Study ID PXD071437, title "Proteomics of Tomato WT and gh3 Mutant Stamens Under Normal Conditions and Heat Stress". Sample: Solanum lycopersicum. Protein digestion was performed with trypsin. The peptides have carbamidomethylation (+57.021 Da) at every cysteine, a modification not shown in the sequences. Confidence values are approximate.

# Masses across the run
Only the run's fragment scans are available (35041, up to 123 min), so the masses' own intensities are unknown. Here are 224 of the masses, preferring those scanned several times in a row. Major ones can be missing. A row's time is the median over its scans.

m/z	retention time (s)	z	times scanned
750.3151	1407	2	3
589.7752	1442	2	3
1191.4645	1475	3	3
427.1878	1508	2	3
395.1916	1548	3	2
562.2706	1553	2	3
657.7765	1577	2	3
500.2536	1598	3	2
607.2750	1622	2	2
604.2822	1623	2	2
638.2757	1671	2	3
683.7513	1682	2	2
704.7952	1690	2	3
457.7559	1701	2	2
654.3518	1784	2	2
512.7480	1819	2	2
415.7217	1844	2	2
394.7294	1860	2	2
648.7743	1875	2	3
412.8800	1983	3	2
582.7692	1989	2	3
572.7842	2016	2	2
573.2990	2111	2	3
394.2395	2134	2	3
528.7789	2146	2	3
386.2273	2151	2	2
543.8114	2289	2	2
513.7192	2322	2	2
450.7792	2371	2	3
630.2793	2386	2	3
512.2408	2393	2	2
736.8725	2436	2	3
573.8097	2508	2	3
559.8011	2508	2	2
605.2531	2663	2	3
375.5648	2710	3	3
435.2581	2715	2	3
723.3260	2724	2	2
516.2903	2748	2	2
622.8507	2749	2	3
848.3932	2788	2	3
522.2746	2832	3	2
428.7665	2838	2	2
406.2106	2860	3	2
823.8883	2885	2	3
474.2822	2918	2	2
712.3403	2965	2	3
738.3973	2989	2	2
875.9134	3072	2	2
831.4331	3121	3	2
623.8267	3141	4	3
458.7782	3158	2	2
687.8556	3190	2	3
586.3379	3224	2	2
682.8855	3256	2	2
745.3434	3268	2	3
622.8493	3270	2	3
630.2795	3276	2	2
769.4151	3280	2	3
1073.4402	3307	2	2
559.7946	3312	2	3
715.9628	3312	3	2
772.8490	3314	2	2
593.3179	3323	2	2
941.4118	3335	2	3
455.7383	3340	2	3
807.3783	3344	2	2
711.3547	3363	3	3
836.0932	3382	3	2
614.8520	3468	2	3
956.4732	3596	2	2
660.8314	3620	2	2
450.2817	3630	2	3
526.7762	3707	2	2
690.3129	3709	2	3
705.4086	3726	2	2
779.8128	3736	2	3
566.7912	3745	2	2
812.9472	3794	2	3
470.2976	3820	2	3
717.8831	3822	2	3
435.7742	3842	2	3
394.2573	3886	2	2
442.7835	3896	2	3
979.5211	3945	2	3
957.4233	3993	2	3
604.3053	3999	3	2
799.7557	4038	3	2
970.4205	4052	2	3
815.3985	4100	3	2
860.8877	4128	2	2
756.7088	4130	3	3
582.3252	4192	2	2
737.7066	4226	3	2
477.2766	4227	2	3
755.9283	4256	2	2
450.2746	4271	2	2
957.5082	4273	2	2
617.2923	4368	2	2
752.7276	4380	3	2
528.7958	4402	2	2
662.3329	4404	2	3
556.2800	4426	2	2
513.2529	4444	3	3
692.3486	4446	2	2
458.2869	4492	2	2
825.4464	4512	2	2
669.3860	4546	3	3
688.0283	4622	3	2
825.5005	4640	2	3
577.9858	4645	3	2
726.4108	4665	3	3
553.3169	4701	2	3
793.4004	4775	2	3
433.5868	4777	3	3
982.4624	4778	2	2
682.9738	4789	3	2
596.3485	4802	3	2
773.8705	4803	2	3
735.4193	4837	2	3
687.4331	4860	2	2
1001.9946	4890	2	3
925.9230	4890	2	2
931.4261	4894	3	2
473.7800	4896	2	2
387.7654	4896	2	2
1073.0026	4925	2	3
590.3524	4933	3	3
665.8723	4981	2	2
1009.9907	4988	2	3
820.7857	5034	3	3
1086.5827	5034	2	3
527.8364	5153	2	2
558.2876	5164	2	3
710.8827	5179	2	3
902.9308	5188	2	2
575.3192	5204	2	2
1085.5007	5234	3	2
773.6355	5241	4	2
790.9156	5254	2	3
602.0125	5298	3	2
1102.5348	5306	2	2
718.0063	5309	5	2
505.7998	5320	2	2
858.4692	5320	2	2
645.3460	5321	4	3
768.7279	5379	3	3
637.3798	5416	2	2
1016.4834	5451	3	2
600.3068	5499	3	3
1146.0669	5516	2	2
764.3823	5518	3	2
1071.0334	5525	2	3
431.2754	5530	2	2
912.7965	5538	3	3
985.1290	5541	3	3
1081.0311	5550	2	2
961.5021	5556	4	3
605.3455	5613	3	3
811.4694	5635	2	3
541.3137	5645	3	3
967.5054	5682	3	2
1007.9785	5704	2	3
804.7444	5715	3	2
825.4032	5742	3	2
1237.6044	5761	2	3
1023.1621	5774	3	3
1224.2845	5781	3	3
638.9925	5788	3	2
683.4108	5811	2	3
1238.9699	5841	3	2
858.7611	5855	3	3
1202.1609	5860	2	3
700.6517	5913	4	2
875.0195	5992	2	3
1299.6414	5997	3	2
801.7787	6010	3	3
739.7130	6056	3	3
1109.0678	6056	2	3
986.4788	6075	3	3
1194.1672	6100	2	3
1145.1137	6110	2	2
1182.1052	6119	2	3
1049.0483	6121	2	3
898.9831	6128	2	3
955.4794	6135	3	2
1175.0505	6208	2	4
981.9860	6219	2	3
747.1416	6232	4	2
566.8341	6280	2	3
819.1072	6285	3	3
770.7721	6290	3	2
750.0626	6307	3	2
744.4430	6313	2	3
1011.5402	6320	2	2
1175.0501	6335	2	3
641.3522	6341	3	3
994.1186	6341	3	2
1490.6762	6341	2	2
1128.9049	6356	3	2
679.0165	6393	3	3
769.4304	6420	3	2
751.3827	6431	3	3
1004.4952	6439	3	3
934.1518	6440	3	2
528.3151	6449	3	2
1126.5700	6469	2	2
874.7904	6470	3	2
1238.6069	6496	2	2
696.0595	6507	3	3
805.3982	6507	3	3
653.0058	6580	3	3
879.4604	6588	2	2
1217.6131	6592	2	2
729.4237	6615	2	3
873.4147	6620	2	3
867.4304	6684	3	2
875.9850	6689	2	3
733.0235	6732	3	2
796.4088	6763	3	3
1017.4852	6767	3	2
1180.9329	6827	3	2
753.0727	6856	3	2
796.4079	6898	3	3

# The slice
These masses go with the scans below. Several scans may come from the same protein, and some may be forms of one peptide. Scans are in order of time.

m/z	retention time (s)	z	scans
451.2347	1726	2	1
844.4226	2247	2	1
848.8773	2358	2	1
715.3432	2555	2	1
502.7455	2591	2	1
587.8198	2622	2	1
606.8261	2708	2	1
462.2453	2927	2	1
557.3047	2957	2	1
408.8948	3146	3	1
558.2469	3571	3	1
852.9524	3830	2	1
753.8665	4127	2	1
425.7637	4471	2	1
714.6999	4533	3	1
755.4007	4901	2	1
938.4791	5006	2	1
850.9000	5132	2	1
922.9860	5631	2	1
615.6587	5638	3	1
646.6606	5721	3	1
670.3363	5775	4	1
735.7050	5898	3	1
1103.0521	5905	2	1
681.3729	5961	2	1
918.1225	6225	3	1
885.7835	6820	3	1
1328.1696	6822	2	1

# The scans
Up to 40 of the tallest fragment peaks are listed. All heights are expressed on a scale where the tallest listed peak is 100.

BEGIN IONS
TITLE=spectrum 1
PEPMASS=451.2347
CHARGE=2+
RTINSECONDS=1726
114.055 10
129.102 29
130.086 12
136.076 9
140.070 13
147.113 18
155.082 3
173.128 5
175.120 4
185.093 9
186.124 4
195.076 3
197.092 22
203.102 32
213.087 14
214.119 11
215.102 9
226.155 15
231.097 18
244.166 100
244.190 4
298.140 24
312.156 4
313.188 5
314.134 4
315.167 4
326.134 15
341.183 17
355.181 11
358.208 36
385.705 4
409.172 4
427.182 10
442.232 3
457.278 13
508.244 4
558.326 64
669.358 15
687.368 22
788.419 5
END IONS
Leading candidate: [Acetyl]-ATETVNPK (99%)
Protein: Ribosomal protein eL8/eL30/eS12/Gadd45 domain-containing protein (LOC101244799, K4CRG8)
Peak assignments:
m/z 244.166: y2
m/z 558.326: y5
m/z 358.208: y3
m/z 203.102: TE-CO internal
m/z 129.102: y1-H2O
m/z 197.092: b2-H2O
m/z 687.368: y6
m/z 147.113: y1
m/z 231.097: TE internal
m/z 341.183: y3-NH3
m/z 226.155: y2-H2O
m/z 326.134: b3-H2O
m/z 669.358: y6-H2O
m/z 213.087: TE-H2O internal
m/z 457.278: y4
m/z 130.086: y1-NH3
m/z 214.119: VN internal
m/z 114.055: b1
m/z 427.182: b4-H2O
m/z 215.102: b2
m/z 788.419: y7
m/z 385.705: y7-H2O^2
m/z 186.124: VN-CO internal
m/z 315.167: TVN internal
m/z 442.232: precursor-H2O^2

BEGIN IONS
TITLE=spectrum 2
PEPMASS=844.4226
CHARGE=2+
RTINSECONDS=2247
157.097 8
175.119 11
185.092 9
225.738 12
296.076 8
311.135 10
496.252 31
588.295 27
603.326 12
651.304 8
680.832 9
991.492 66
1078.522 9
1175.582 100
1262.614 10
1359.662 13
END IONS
Leading candidate: LASGPSPSPYQQGATAR (90%)
Protein: 5'-3' exoribonuclease (A0A3Q7G7X3)
Peak assignments:
m/z 1175.582: y11
m/z 991.492: y9
m/z 496.252: y9^2
m/z 588.295: y11^2
m/z 1359.662: y13
m/z 603.326: y6
m/z 175.119: y1
m/z 1262.614: y12
m/z 1078.522: y10
m/z 185.092: PS internal
m/z 157.097: PS-CO internal

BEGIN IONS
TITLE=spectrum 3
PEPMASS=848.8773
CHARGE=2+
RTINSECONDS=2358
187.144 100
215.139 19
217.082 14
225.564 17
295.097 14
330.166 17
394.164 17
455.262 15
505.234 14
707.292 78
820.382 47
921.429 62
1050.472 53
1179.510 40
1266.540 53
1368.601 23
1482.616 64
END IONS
Leading candidate: TLDTSEETISDESNR (99%)
Protein: 1,4-alpha-glucan branching enzyme (A0A3Q7HZ37)
Peak assignments:
m/z 187.144: a2
m/z 707.292: y6
m/z 1482.616: y13
m/z 921.429: y8
m/z 1050.472: y9
m/z 1266.540: y11
m/z 820.382: y7
m/z 1179.510: y10
m/z 215.139: b2
m/z 330.166: b3
m/z 217.082: DT internal
m/z 505.234: y4

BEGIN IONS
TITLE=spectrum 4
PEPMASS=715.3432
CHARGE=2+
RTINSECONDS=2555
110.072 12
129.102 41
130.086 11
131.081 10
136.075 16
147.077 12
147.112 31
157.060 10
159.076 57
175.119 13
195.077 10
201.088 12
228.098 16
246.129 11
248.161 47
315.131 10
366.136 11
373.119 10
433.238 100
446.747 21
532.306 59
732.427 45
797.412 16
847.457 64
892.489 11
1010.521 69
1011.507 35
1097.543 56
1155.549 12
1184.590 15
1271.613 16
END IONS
Leading candidate: TGSSSYDSIVGQTK (99%)
Protein: VHS domain-containing protein (LOC101253775, A0A3Q7G344)
Peak assignments:
m/z 433.238: y4
m/z 1010.521: y9
m/z 847.457: y8
m/z 532.306: y5
m/z 159.076: b2
m/z 1097.543: y10
m/z 248.161: y2
m/z 732.427: y7
m/z 129.102: y1-H2O
m/z 147.112: y1
m/z 136.075: imm. Y
m/z 1271.613: y12
m/z 228.098: b3-H2O
m/z 1184.590: y11
m/z 130.086: y1-NH3
m/z 131.081: a2
m/z 315.131: b4-H2O

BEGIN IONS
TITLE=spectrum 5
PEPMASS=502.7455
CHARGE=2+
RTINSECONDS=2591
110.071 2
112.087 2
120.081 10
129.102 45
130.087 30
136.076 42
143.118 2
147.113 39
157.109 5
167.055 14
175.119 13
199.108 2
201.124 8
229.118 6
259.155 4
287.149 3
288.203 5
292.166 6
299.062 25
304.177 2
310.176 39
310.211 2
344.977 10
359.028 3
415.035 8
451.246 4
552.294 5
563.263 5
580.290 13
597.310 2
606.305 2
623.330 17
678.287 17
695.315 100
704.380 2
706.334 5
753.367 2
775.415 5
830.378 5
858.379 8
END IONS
Leading candidate: RFFEDYK (99%)
Protein: inorganic diphosphatase (LOC101264169, A0A3Q7F7H3)
Peak assignments:
m/z 695.315: b5
m/z 129.102: y1-H2O
m/z 136.076: imm. Y
m/z 147.113: y1
m/z 310.176: y2
m/z 130.087: y1-NH3
m/z 678.287: b5-NH3
m/z 580.290: b4
m/z 120.081: imm. F
m/z 858.379: b6
m/z 292.166: y2-H2O
m/z 552.294: a4
m/z 830.378: y6-H2O
m/z 563.263: b4-NH3
m/z 451.246: b3
m/z 287.149: b2-NH3
m/z 112.087: imm. R-NH3
m/z 304.177: b2

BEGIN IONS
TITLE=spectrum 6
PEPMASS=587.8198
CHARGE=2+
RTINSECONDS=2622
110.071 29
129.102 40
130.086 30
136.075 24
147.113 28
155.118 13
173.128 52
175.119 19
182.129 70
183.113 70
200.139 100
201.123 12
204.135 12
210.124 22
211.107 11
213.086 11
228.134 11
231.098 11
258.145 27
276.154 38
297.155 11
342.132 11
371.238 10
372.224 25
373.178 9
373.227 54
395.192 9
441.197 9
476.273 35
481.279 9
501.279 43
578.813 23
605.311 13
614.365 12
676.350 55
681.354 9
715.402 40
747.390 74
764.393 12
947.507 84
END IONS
Leading candidate: QVSLAAETVEK (99%)
Protein: Uncharacterized protein (A0A3Q7G8P0)
Peak assignments:
m/z 200.139: a2
m/z 947.507: y9
m/z 747.390: y7
m/z 183.113: SL-H2O internal
m/z 676.350: y6
m/z 173.128: SL-CO internal
m/z 129.102: y1-H2O
m/z 276.154: y2
m/z 476.273: y4
m/z 130.086: y1-NH3
m/z 147.113: y1
m/z 258.145: y2-H2O
m/z 578.813: precursor-H2O^2
m/z 210.124: b2-H2O
m/z 605.311: y5
m/z 201.123: SL internal
m/z 213.086: ET-H2O internal
m/z 228.134: b2
m/z 231.098: ET internal
m/z 297.155: b3-H2O
m/z 211.107: b2-NH3
m/z 481.279: b5-H2O
m/z 681.354: b7-H2O

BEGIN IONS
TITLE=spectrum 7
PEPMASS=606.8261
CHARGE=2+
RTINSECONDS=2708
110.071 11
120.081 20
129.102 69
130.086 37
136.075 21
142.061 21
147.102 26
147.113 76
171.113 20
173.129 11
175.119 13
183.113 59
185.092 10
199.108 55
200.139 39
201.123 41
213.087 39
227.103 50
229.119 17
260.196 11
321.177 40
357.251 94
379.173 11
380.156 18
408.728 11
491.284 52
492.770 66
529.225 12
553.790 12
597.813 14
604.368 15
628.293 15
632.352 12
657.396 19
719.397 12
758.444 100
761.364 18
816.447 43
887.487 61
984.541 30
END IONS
Leading candidate: IDPETSNVPLK (99%)
Protein: Methyltransferase (LOC101261924, K4C5P3)
Peak assignments:
m/z 758.444: y7
m/z 357.251: y3
m/z 147.113: y1
m/z 129.102: y1-H2O
m/z 492.770: y9^2
m/z 887.487: y8
m/z 199.108: PE-CO internal
m/z 227.103: PE internal
m/z 201.123: a2
m/z 213.087: DP internal
m/z 130.086: y1-NH3
m/z 984.541: y9
m/z 657.396: y6
m/z 229.119: b2
m/z 628.293: PETSNV internal
m/z 529.225: PETSN internal
m/z 260.196: y2
m/z 185.092: DP-CO internal

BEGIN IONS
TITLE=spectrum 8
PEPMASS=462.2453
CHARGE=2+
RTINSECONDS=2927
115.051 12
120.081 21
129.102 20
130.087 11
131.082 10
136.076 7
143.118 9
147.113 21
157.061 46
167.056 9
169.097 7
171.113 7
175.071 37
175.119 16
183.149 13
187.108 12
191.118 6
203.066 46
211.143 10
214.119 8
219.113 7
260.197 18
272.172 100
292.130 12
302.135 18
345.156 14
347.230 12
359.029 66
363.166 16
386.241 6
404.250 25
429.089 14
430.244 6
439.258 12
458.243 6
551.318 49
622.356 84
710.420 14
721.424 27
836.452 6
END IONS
Leading candidate: SDVAFGSIK (99%)
Protein: Acid phosphatase (A0A3Q7FTV6)
Peak assignments:
m/z 622.356: y6
m/z 551.318: y5
m/z 203.066: b2
m/z 175.071: a2
m/z 721.424: y7
m/z 404.250: y4
m/z 120.081: imm. F
m/z 147.113: y1
m/z 129.102: y1-H2O
m/z 302.135: b3
m/z 260.197: y2
m/z 363.166: AFGS internal
m/z 347.230: y3
m/z 292.130: FGS internal
m/z 130.087: y1-NH3
m/z 143.118: VA-CO internal
m/z 219.113: AF internal
m/z 171.113: VA internal
m/z 191.118: AF-CO internal
m/z 836.452: y8
m/z 386.241: y4-H2O

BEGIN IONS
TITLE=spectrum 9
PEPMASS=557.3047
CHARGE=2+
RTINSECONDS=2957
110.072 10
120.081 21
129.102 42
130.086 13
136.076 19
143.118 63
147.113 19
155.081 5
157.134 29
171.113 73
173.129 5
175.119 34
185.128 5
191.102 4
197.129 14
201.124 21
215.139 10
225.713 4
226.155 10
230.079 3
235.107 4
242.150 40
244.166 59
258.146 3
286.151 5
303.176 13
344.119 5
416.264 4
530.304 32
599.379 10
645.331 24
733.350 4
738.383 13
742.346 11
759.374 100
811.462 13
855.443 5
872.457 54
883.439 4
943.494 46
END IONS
Leading candidate: GLALNDNLQR (99%)
Protein: VHS domain-containing protein (LOC101253775, A0A3Q7G344)
Peak assignments:
m/z 759.374: y6
m/z 171.113: b2
m/z 143.118: a2
m/z 872.457: y7
m/z 943.494: y8
m/z 242.150: b3
m/z 175.119: y1
m/z 530.304: y4
m/z 157.134: LA-CO internal
m/z 645.331: y5
m/z 303.176: y2
m/z 742.346: y6-NH3
m/z 185.128: LA internal
m/z 286.151: y2-NH3
m/z 344.119: NDN internal
m/z 416.264: y3
m/z 230.079: ND internal

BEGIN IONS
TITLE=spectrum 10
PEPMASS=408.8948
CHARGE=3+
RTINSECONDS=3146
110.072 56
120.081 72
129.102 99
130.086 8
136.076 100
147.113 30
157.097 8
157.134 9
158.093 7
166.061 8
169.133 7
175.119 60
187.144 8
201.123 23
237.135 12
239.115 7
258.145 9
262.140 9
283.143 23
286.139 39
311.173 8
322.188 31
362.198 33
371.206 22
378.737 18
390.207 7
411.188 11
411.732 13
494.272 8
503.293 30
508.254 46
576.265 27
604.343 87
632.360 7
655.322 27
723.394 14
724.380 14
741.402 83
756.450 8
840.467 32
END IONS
Leading candidate: VGDIVHTLTNR (99%)
Protein: 1,4-alpha-glucan branching enzyme (A0A3Q7HZ37)
Peak assignments:
m/z 129.102: a2
m/z 604.343: y5
m/z 741.402: y6
m/z 175.119: y1
m/z 110.072: imm. H
m/z 286.139: GDI internal
m/z 362.198: y6-H2O^2
m/z 840.467: y7
m/z 503.293: y4
m/z 371.206: y6^2
m/z 723.394: y6-H2O
m/z 724.380: y6-NH3
m/z 411.732: y7-H2O^2
m/z 237.135: VH internal
m/z 311.173: b6^2
m/z 157.097: b2
m/z 158.093: y1-NH3
m/z 239.115: HT internal
m/z 390.207: y3

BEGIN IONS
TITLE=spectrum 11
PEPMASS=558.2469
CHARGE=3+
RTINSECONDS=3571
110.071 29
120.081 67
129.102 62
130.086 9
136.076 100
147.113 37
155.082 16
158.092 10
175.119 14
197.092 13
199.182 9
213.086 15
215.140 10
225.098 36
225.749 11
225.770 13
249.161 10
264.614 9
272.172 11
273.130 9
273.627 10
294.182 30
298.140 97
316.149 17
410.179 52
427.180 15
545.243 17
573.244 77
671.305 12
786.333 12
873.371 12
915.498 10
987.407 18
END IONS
Leading candidate: SHGQYLNSDDDFFK (99%)
Protein: mannan endo-1,4-beta-mannosidase (LOC101265391, A0A3Q7F7G0)
Peak assignments:
m/z 136.076: imm. Y
m/z 573.244: b5
m/z 120.081: imm. F
m/z 129.102: y1-H2O
m/z 410.179: b4
m/z 147.113: y1
m/z 225.098: b2
m/z 294.182: y2
m/z 110.071: imm. H
m/z 987.407: y8
m/z 671.305: y5
m/z 786.333: y6
m/z 873.371: y7
m/z 130.086: y1-NH3

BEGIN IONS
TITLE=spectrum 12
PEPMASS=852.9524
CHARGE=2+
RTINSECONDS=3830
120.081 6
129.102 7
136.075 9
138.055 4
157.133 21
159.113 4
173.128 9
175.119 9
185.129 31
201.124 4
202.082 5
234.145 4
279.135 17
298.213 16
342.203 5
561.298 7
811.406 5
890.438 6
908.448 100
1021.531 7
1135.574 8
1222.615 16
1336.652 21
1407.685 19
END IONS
Leading candidate: AILANSNLPSYSAVER (99%)
Protein: GTP-binding protein OBGC2 (A0A3Q7GBL9)
Peak assignments:
m/z 908.448: y8
m/z 185.129: b2
m/z 157.133: a2
m/z 1336.652: y12
m/z 1407.685: y13
m/z 1222.615: y11
m/z 298.213: b3
m/z 175.119: y1
m/z 136.075: imm. Y
m/z 1135.574: y10
m/z 1021.531: y9
m/z 561.298: y5
m/z 890.438: y8-H2O
m/z 202.082: NS internal

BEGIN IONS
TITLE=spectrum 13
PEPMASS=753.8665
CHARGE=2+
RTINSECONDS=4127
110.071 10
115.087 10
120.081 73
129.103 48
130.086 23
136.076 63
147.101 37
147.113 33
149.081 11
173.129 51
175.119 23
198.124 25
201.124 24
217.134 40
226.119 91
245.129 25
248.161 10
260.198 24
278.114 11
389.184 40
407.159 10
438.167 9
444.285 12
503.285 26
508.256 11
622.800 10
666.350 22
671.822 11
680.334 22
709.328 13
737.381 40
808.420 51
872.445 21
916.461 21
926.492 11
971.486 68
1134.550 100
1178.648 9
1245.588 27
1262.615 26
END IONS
Leading candidate: FPQYYAAYNELK (99%)
Protein: VHS domain-containing protein (LOC101253775, A0A3Q7G344)
Peak assignments:
m/z 1134.550: y9
m/z 226.119: PQ internal
m/z 120.081: imm. F
m/z 971.486: y8
m/z 136.076: imm. Y
m/z 808.420: y7
m/z 129.103: y1-H2O
m/z 389.184: PQY internal
m/z 217.134: a2
m/z 737.381: y6
m/z 147.113: y1
m/z 1245.588: y10-NH3
m/z 1262.615: y10
m/z 503.285: y4
m/z 198.124: PQ-CO internal
m/z 245.129: b2
m/z 260.198: y2
m/z 130.086: y1-NH3
m/z 666.350: y5
m/z 680.334: y11^2
m/z 671.822: y11-NH3^2
m/z 278.114: YN internal
m/z 622.800: y10-H2O^2
m/z 407.159: YNE internal

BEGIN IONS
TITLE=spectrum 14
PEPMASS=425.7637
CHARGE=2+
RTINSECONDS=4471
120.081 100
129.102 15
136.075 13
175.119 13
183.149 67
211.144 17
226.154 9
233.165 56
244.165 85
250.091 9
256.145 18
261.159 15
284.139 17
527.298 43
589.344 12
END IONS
Leading candidate: LPLPWPK (75%); or another sequence or form (25%)
Protein: Methyltransferase (LOC101261924, K4C5P3), if the peptide is right
Peak assignments:
m/z 244.165: y2
m/z 183.149: a2
m/z 527.298: y4
m/z 256.145: PW-CO internal
m/z 211.144: b2
m/z 284.139: PW internal
m/z 129.102: y1-H2O
m/z 589.344: b5-H2O
m/z 226.154: y2-H2O

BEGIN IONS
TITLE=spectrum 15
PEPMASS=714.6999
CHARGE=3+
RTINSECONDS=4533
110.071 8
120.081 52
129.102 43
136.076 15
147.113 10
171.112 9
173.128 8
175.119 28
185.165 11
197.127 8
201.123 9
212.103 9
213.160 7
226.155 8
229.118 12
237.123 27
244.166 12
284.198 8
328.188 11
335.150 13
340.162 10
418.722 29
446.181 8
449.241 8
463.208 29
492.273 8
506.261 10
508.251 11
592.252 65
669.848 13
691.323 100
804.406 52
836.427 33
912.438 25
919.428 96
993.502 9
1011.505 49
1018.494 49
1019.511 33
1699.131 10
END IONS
Leading candidate: NPQSVKEEVIVDLVEQCR (99%)
Protein: VHS domain-containing protein (LOC101253775, A0A3Q7G344)
Peak assignments:
m/z 691.323: y5
m/z 919.428: y7
m/z 592.252: y4
m/z 804.406: y6
m/z 1018.494: y8
m/z 1011.505: b9
m/z 463.208: y3
m/z 175.119: y1
m/z 912.438: b8
m/z 669.848: b12^2
m/z 335.150: y2
m/z 229.118: EV internal
m/z 328.188: IVD internal
m/z 185.165: VI-CO internal
m/z 508.251: b5-H2O
m/z 340.162: b3
m/z 506.261: b9^2
m/z 993.502: b9-H2O
m/z 212.103: b2
m/z 201.123: EV-CO internal
m/z 446.181: y3-NH3
m/z 213.160: VI internal

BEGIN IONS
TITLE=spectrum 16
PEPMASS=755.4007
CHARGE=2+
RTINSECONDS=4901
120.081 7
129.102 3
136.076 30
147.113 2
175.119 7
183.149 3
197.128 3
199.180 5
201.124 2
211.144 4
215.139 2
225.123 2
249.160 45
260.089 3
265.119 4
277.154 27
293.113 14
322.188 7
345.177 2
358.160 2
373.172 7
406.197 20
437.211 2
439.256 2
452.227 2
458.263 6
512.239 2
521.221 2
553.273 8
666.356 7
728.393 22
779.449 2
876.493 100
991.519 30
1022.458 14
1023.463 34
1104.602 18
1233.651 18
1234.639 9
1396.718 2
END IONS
Leading candidate: IYEIDPLLTNYR (99%)
Protein: 1,4-alpha-glucan branching enzyme (A0A3Q7HZ37)
Peak assignments:
m/z 876.493: y7
m/z 249.160: a2
m/z 991.519: y8
m/z 136.076: imm. Y
m/z 277.154: b2
m/z 406.197: b3
m/z 1233.651: y10
m/z 1104.602: y9
m/z 293.113: YE internal
m/z 553.273: y4
m/z 175.119: y1
m/z 666.356: y5
m/z 211.144: PL internal
m/z 265.119: YE-CO internal
m/z 197.128: LT-H2O internal
m/z 183.149: PL-CO internal
m/z 215.139: LT internal
m/z 521.221: YEID internal
m/z 358.160: EID internal
m/z 1396.718: y11
m/z 452.227: y3
m/z 439.256: IDPL internal

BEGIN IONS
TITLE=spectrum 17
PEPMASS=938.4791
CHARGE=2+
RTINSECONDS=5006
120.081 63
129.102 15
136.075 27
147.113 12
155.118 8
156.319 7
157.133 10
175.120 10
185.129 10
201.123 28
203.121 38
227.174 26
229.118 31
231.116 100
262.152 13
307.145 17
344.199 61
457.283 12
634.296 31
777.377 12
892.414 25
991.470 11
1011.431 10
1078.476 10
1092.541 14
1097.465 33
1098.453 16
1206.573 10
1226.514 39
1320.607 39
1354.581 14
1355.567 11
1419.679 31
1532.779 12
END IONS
Leading candidate: VMILVNNTVDEDLLCK (99%)
Protein: VHS domain-containing protein (LOC101253775, A0A3Q7G344)
Peak assignments:
m/z 231.116: b2
m/z 344.199: b3
m/z 1320.607: y11
m/z 203.121: a2
m/z 1419.679: y12
m/z 229.118: DL internal
m/z 201.123: TV internal
m/z 227.174: IL internal
m/z 892.414: y7
m/z 307.145: y2
m/z 129.102: y1-H2O
m/z 1092.541: y9
m/z 777.377: y6
m/z 457.283: b4
m/z 1532.779: y13
m/z 147.113: y1
m/z 991.470: y8
m/z 1206.573: y10

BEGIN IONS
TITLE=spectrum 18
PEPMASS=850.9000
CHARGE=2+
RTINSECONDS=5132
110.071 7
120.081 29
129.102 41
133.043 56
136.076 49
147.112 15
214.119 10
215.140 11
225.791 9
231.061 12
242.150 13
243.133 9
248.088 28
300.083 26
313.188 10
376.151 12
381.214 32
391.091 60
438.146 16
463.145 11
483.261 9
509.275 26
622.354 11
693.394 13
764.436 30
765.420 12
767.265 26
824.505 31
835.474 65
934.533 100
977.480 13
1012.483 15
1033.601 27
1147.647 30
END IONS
Leading candidate: DDCYNVVAAAIQYAK (99%)
Protein: Acid phosphatase (A0A3Q7FTV6)
Peak assignments:
m/z 934.533: y9
m/z 835.474: y8
m/z 391.091: b3
m/z 133.043: imm. C(cam)
m/z 136.076: imm. Y
m/z 129.102: y1-H2O
m/z 381.214: y3
m/z 764.436: y7
m/z 1147.647: y11
m/z 1033.601: y10
m/z 767.265: b6
m/z 509.275: y4
m/z 438.146: CYN internal
m/z 147.112: y1
m/z 693.394: y6
m/z 242.150: IQ internal
m/z 231.061: b2
m/z 622.354: y5
m/z 313.188: NVV internal
m/z 214.119: NV internal

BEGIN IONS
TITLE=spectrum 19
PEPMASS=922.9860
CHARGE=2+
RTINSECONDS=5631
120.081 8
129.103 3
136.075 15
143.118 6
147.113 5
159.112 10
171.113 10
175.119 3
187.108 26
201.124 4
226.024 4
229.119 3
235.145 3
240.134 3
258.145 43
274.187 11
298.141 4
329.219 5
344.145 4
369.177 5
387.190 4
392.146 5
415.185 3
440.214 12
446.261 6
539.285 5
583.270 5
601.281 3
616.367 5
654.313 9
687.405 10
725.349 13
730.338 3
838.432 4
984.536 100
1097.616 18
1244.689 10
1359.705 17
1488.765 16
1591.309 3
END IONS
Leading candidate: SVAVEDFLPAEAAVDAIK (99%)
Protein: inorganic diphosphatase (LOC101264169, A0A3Q7F7H3)
Peak assignments:
m/z 984.536: y10
m/z 258.145: b3
m/z 187.108: b2
m/z 1097.616: y11
m/z 1359.705: y13
m/z 1488.765: y14
m/z 440.214: PAEAA internal
m/z 171.113: VA internal
m/z 159.112: a2
m/z 1244.689: y12
m/z 687.405: y7
m/z 120.081: imm. F
m/z 446.261: y4
m/z 143.118: VA-CO internal
m/z 539.285: PAEAAV internal
m/z 369.177: PAEA internal
m/z 583.270: b6-H2O
m/z 147.113: y1
m/z 392.146: EDF internal
m/z 616.367: y6
m/z 344.145: VED internal
m/z 298.141: PAE internal
m/z 201.124: VE-CO internal
m/z 730.338: b7-H2O
m/z 229.119: VE internal
m/z 415.185: AVED internal
m/z 240.134: b3-H2O
m/z 601.281: b6
m/z 129.103: y1-H2O

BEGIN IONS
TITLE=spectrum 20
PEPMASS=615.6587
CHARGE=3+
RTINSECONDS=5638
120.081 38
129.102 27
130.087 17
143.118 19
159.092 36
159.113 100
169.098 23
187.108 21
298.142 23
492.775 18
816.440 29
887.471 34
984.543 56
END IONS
Leading candidate: SVAVEDFLPAEAAVDAIK (60%); or another sequence or form (40%)
Protein: inorganic diphosphatase (LOC101264169, A0A3Q7F7H3), if the peptide is right
Peak assignments:
m/z 159.113: a2
m/z 984.543: y10
m/z 120.081: imm. F
m/z 887.471: y9
m/z 816.440: y8
m/z 129.102: y1-H2O
m/z 298.142: PAE internal
m/z 169.098: b2-H2O
m/z 187.108: b2
m/z 492.775: y10^2
m/z 130.087: y1-NH3

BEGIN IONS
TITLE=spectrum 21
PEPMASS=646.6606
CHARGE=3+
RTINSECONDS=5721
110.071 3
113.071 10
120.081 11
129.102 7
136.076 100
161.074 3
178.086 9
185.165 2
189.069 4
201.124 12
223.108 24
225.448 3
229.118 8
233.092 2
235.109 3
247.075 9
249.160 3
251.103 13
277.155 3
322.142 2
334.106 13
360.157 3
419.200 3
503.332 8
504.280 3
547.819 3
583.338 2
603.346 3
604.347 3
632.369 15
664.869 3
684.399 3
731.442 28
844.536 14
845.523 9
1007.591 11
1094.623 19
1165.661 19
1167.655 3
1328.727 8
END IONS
Leading candidate: YSMDLYASYIVESLRK (99%)
Protein: inorganic diphosphatase (LOC101264169, A0A3Q7F7H3)
Peak assignments:
m/z 136.076: imm. Y
m/z 731.442: y6
m/z 223.108: a2
m/z 1094.623: y9
m/z 1165.661: y10
m/z 632.369: y5
m/z 844.536: y7
m/z 334.106: SMD internal
m/z 251.103: b2
m/z 201.124: SL internal
m/z 1007.591: y8
m/z 247.075: MD internal
m/z 1328.727: y11
m/z 503.332: y4
m/z 229.118: DL internal
m/z 129.102: y1-H2O
m/z 360.157: MDL internal
m/z 249.160: LY-CO internal
m/z 547.819: y9^2
m/z 277.155: LY internal
m/z 664.869: y11^2
m/z 235.109: YA internal
m/z 583.338: y10^2
m/z 233.092: b2-H2O
m/z 322.142: YAS internal

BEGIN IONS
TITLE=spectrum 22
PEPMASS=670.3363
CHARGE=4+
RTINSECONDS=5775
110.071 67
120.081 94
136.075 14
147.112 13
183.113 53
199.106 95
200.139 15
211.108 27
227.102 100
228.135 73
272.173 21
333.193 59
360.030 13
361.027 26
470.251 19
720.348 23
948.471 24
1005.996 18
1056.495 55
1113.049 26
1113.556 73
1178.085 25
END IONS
Leading candidate: INPELTDTAIRDELETFSYHWK (90%)
Protein: Methyltransferase (LOC101261924, K4C5P3)
Peak assignments:
m/z 227.102: PE internal
m/z 199.106: PE-CO internal
m/z 120.081: imm. F
m/z 228.135: b2
m/z 110.071: imm. H
m/z 333.193: y2
m/z 211.108: b2-NH3
m/z 1113.049: y18^2
m/z 948.471: y15^2
m/z 720.348: y5
m/z 470.251: y3
m/z 200.139: a2
m/z 136.075: imm. Y
m/z 147.112: y1

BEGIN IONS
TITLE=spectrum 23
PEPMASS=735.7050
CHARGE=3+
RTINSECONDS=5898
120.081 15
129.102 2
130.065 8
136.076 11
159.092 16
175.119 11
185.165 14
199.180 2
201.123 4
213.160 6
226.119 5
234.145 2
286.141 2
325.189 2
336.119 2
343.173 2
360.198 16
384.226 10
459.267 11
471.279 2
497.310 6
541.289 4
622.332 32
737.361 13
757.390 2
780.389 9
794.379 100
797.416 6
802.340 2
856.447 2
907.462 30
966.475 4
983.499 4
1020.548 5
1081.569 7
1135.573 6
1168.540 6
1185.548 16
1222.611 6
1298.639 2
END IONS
Leading candidate: IVGNIGDQWSDLLGDYVGQR (99%)
Protein: Acid phosphatase (A0A3Q7FTV6)
Peak assignments:
m/z 794.379: y7
m/z 622.332: y5
m/z 907.462: y8
m/z 1185.548: b11
m/z 159.092: imm. W
m/z 360.198: y3
m/z 185.165: a2
m/z 737.361: y6
m/z 136.076: imm. Y
m/z 175.119: y1
m/z 459.267: y4
m/z 384.226: b4
m/z 780.389: b8-NH3
m/z 213.160: b2
m/z 1222.611: y11
m/z 797.416: b8
m/z 1168.540: b11-NH3
m/z 1135.573: y10
m/z 497.310: b5
m/z 1020.548: y9
m/z 966.475: b9-NH3
m/z 983.499: b9
m/z 343.173: y3-NH3
m/z 336.119: GDY internal
m/z 1298.639: b12
m/z 286.141: IGD internal

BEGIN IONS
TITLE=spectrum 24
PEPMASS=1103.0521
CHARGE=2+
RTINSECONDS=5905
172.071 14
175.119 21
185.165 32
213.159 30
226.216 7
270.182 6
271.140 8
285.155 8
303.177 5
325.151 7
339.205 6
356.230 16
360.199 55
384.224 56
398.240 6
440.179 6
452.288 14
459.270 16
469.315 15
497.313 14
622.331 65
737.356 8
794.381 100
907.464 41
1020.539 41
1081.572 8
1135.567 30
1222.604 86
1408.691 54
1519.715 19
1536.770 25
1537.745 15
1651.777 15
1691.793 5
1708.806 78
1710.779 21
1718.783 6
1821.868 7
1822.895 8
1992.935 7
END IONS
The same neutral mass as scan 23, in a different charge state and at about the same time. Recurring here: scan 23's y4, y5, y6, y7, y8, y9, y10 and y11.
Leading candidate: IVGNIGDQWSDLLGDYVGQR (99%)
Protein: Acid phosphatase (A0A3Q7FTV6)
Peak assignments:
m/z 794.381: y7
m/z 1222.604: y11
m/z 1708.806: y15
m/z 622.331: y5
m/z 384.224: b4
m/z 360.199: y3
m/z 1408.691: y12
m/z 1020.539: y9
m/z 907.464: y8
m/z 185.165: a2
m/z 1135.567: y10
m/z 213.159: b2
m/z 1536.770: y13
m/z 175.119: y1
m/z 1519.715: y13-NH3
m/z 459.270: y4
m/z 356.230: a4
m/z 469.315: a5
m/z 1651.777: y14
m/z 497.313: b5
m/z 172.071: GN internal
m/z 285.155: GNI internal
m/z 737.356: y6
m/z 271.140: VGN internal
m/z 1821.868: y16
m/z 1992.935: y18
m/z 270.182: b3
m/z 303.177: y2
m/z 1691.793: y15-NH3

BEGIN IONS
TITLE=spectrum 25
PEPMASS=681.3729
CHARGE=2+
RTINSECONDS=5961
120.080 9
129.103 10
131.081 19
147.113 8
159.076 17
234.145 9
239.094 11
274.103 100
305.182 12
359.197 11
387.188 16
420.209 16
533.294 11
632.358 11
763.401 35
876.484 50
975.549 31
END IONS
Leading candidate: SADIVLMVLDASK (99%)
Protein: OBG-type G domain-containing protein (LOC101258737, A0A3Q7GLP8)
Peak assignments:
m/z 274.103: b3
m/z 876.484: y8
m/z 763.401: y7
m/z 975.549: y9
m/z 131.081: a2
m/z 159.076: b2
m/z 420.209: y4
m/z 387.188: b4
m/z 305.182: y3
m/z 533.294: y5
m/z 632.358: y6
m/z 129.103: y1-H2O
m/z 234.145: y2
m/z 147.113: y1

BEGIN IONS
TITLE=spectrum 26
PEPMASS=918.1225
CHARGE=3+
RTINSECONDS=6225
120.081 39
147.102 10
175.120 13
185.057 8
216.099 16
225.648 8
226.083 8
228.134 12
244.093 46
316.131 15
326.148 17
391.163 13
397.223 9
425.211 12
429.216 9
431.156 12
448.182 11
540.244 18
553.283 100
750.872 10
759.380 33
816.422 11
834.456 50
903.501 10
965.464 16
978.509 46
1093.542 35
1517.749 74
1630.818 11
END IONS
Leading candidate: NEFGVWEIFLPNNVDGSPAIPHGSR (90%)
Protein: 1,4-alpha-glucan branching enzyme (A0A3Q7HZ37)
Peak assignments:
m/z 553.283: y5
m/z 1517.749: y15
m/z 834.456: y8
m/z 244.093: b2
m/z 978.509: y10
m/z 120.081: imm. F
m/z 1093.542: y11
m/z 759.380: y15^2
m/z 540.244: PNNVD internal
m/z 326.148: PNN internal
m/z 216.099: a2
m/z 316.131: WE internal
m/z 391.163: b3
m/z 175.120: y1
m/z 431.156: b4-NH3
m/z 448.182: b4
m/z 1630.818: y16
m/z 750.872: y15-NH3^2
m/z 429.216: WEI internal
m/z 226.083: b2-H2O

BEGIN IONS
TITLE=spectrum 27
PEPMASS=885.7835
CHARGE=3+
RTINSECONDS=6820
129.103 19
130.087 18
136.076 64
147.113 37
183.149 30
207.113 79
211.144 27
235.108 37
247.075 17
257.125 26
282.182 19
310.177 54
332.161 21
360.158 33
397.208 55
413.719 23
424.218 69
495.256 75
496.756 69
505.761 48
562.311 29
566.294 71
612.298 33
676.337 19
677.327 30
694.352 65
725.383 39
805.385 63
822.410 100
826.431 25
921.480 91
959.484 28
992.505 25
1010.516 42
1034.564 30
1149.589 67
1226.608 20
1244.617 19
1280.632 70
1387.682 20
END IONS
Leading candidate: AYPLADSQLTTTIMDLVQQAANYK (70%); or AYPLADSQLTTTLMDLVQQAANYK (30%)
Leucine and isoleucine cannot be told apart here.
Protein: Ribosomal protein eL8/eL30/eS12/Gadd45 domain-containing protein (LOC101244799, K4CRG8)
Peak assignments for the first candidate:
m/z 822.410: y7
m/z 921.480: y8
m/z 207.113: a2
m/z 495.256: y4
m/z 566.294: y5
m/z 1280.632: y11
m/z 424.218: y3
m/z 1149.589: y10
m/z 694.352: y6
m/z 136.076: imm. Y
m/z 805.385: y7-NH3
m/z 397.208: PLAD internal
m/z 310.177: y2
m/z 235.108: b2
m/z 147.113: y1
m/z 360.158: IMD internal
m/z 612.298: PLADSQ internal
m/z 677.327: y6-NH3
m/z 183.149: PL-CO internal
m/z 1034.564: y9
m/z 959.484: b9
m/z 211.144: PL internal
m/z 257.125: QQ internal
m/z 332.161: b3
m/z 129.103: y1-H2O
m/z 282.182: PLA internal
m/z 1244.617: b12-H2O
m/z 130.087: y1-NH3
m/z 247.075: MD internal

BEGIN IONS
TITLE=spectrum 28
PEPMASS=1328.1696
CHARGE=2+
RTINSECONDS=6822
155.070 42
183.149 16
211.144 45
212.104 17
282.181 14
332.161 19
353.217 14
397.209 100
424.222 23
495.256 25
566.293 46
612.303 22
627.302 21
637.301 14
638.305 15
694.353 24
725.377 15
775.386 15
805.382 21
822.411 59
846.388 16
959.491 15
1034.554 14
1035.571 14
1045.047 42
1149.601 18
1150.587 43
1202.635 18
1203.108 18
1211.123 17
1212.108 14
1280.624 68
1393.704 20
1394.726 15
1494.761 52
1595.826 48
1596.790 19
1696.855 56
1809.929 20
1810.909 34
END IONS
Leading candidate: AYPLADSQLTTTIMDLVQQAANYK (70%); or AYPLADSQLTTTLMDLVQQAANYK (30%)
Leucine and isoleucine cannot be told apart here.
Protein: Ribosomal protein eL8/eL30/eS12/Gadd45 domain-containing protein (LOC101244799, K4CRG8)
Peak assignments for the first candidate:
m/z 397.209: PLAD internal
m/z 1280.624: y11
m/z 822.411: y7
m/z 1696.855: y15
m/z 1494.761: y13
m/z 1595.826: y14
m/z 566.293: y5
m/z 211.144: PL internal
m/z 495.256: y4
m/z 694.353: y6
m/z 424.222: y3
m/z 612.303: PLADSQ internal
m/z 805.382: y7-NH3
m/z 1393.704: y12
m/z 1809.929: y16
m/z 332.161: b3
m/z 1149.601: y10
m/z 1211.123: y22^2
m/z 846.388: b8
m/z 183.149: PL-CO internal
m/z 959.491: b9
m/z 1034.554: y9
m/z 282.181: PLA internal

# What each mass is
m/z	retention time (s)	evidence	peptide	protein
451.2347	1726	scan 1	[Acetyl]-ATETVNPK	Ribosomal protein eL8/eL30/eS12/Gadd45 domain-containing protein (K4CRG8)
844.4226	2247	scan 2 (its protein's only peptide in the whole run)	LASGPSPSPYQQGATAR	5'-3' exoribonuclease (A0A3Q7G7X3) (rests on one peptide)
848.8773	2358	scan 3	TLDTSEETISDESNR	1,4-alpha-glucan branching enzyme (A0A3Q7HZ37)
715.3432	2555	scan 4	TGSSSYDSIVGQTK	VHS domain-containing protein (A0A3Q7G344)
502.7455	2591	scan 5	RFFEDYK	inorganic diphosphatase (A0A3Q7F7H3)
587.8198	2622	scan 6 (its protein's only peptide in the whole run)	QVSLAAETVEK	Uncharacterized protein (A0A3Q7G8P0) (rests on one peptide)
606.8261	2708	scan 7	IDPETSNVPLK	Methyltransferase (K4C5P3)
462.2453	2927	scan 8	SDVAFGSIK	Acid phosphatase (A0A3Q7FTV6)
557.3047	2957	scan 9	GLALNDNLQR	VHS domain-containing protein (A0A3Q7G344)
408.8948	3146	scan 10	VGDIVHTLTNR	1,4-alpha-glucan branching enzyme (A0A3Q7HZ37)
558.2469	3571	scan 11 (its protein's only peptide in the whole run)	SHGQYLNSDDDFFK	mannan endo-1,4-beta-mannosidase (A0A3Q7F7G0) (rests on one peptide)
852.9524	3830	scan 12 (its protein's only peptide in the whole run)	AILANSNLPSYSAVER	GTP-binding protein OBGC2 (A0A3Q7GBL9) (rests on one peptide)
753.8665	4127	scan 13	FPQYYAAYNELK	VHS domain-containing protein (A0A3Q7G344)
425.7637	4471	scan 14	LPLPWPK (uncertain)	Methyltransferase (K4C5P3), if the peptide is right
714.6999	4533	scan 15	NPQSVKEEVIVDLVEQCR	VHS domain-containing protein (A0A3Q7G344)
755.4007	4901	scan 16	IYEIDPLLTNYR	1,4-alpha-glucan branching enzyme (A0A3Q7HZ37)
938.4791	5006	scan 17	VMILVNNTVDEDLLCK	VHS domain-containing protein (A0A3Q7G344)
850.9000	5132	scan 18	DDCYNVVAAAIQYAK	Acid phosphatase (A0A3Q7FTV6)
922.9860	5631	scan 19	SVAVEDFLPAEAAVDAIK	inorganic diphosphatase (A0A3Q7F7H3)
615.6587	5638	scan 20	SVAVEDFLPAEAAVDAIK (uncertain)	inorganic diphosphatase (A0A3Q7F7H3), if the peptide is right
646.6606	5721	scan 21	YSMDLYASYIVESLRK	inorganic diphosphatase (A0A3Q7F7H3)
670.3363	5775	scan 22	INPELTDTAIRDELETFSYHWK	Methyltransferase (K4C5P3)
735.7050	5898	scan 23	IVGNIGDQWSDLLGDYVGQR	Acid phosphatase (A0A3Q7FTV6)
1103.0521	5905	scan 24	IVGNIGDQWSDLLGDYVGQR	Acid phosphatase (A0A3Q7FTV6)
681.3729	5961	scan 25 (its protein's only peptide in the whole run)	SADIVLMVLDASK	OBG-type G domain-containing protein (A0A3Q7GLP8) (rests on one peptide)
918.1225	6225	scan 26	NEFGVWEIFLPNNVDGSPAIPHGSR	1,4-alpha-glucan branching enzyme (A0A3Q7HZ37)
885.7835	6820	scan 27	AYPLADSQLTTTIMDLVQQAANYK (I or L uncertain)	Ribosomal protein eL8/eL30/eS12/Gadd45 domain-containing protein (K4CRG8)
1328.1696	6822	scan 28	AYPLADSQLTTTIMDLVQQAANYK (I or L uncertain)	Ribosomal protein eL8/eL30/eS12/Gadd45 domain-containing protein (K4CRG8)

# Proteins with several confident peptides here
- Scans 1, 27 and 28: 2 peptides of Ribosomal protein eL8/eL30/eS12/Gadd45 domain-containing protein (LOC101244799, K4CRG8). These scans cover residues 2-33 of its 128 residues.
- Scans 3, 10, 16 and 26: 4 peptides of 1,4-alpha-glucan branching enzyme (A0A3Q7HZ37). These scans cover residues 148-162, 177-188, 262-286 and 602-612 of its 830 residues.
- Scans 4, 9, 13, 15 and 17: 5 peptides of VHS domain-containing protein (LOC101253775, A0A3Q7G344). These scans cover residues 123-134, 208-225, 231-256 and 474-487 of its 529 residues.
- Scans 5, 19 and 21: 3 peptides of inorganic diphosphatase (LOC101264169, A0A3Q7F7H3). These scans cover residues 169-175 and 181-214 of its 214 residues. Scan 20 may belong here too.
- Scans 7 and 22: 2 peptides of Methyltransferase (LOC101261924, K4C5P3). These scans cover residues 98-130 of its 642 residues. Scan 14 may belong here too.
- Scans 8, 18, 23 and 24: 3 peptides of Acid phosphatase (A0A3Q7FTV6). These scans cover residues 8-22, 52-60 and 153-172 of its 184 residues.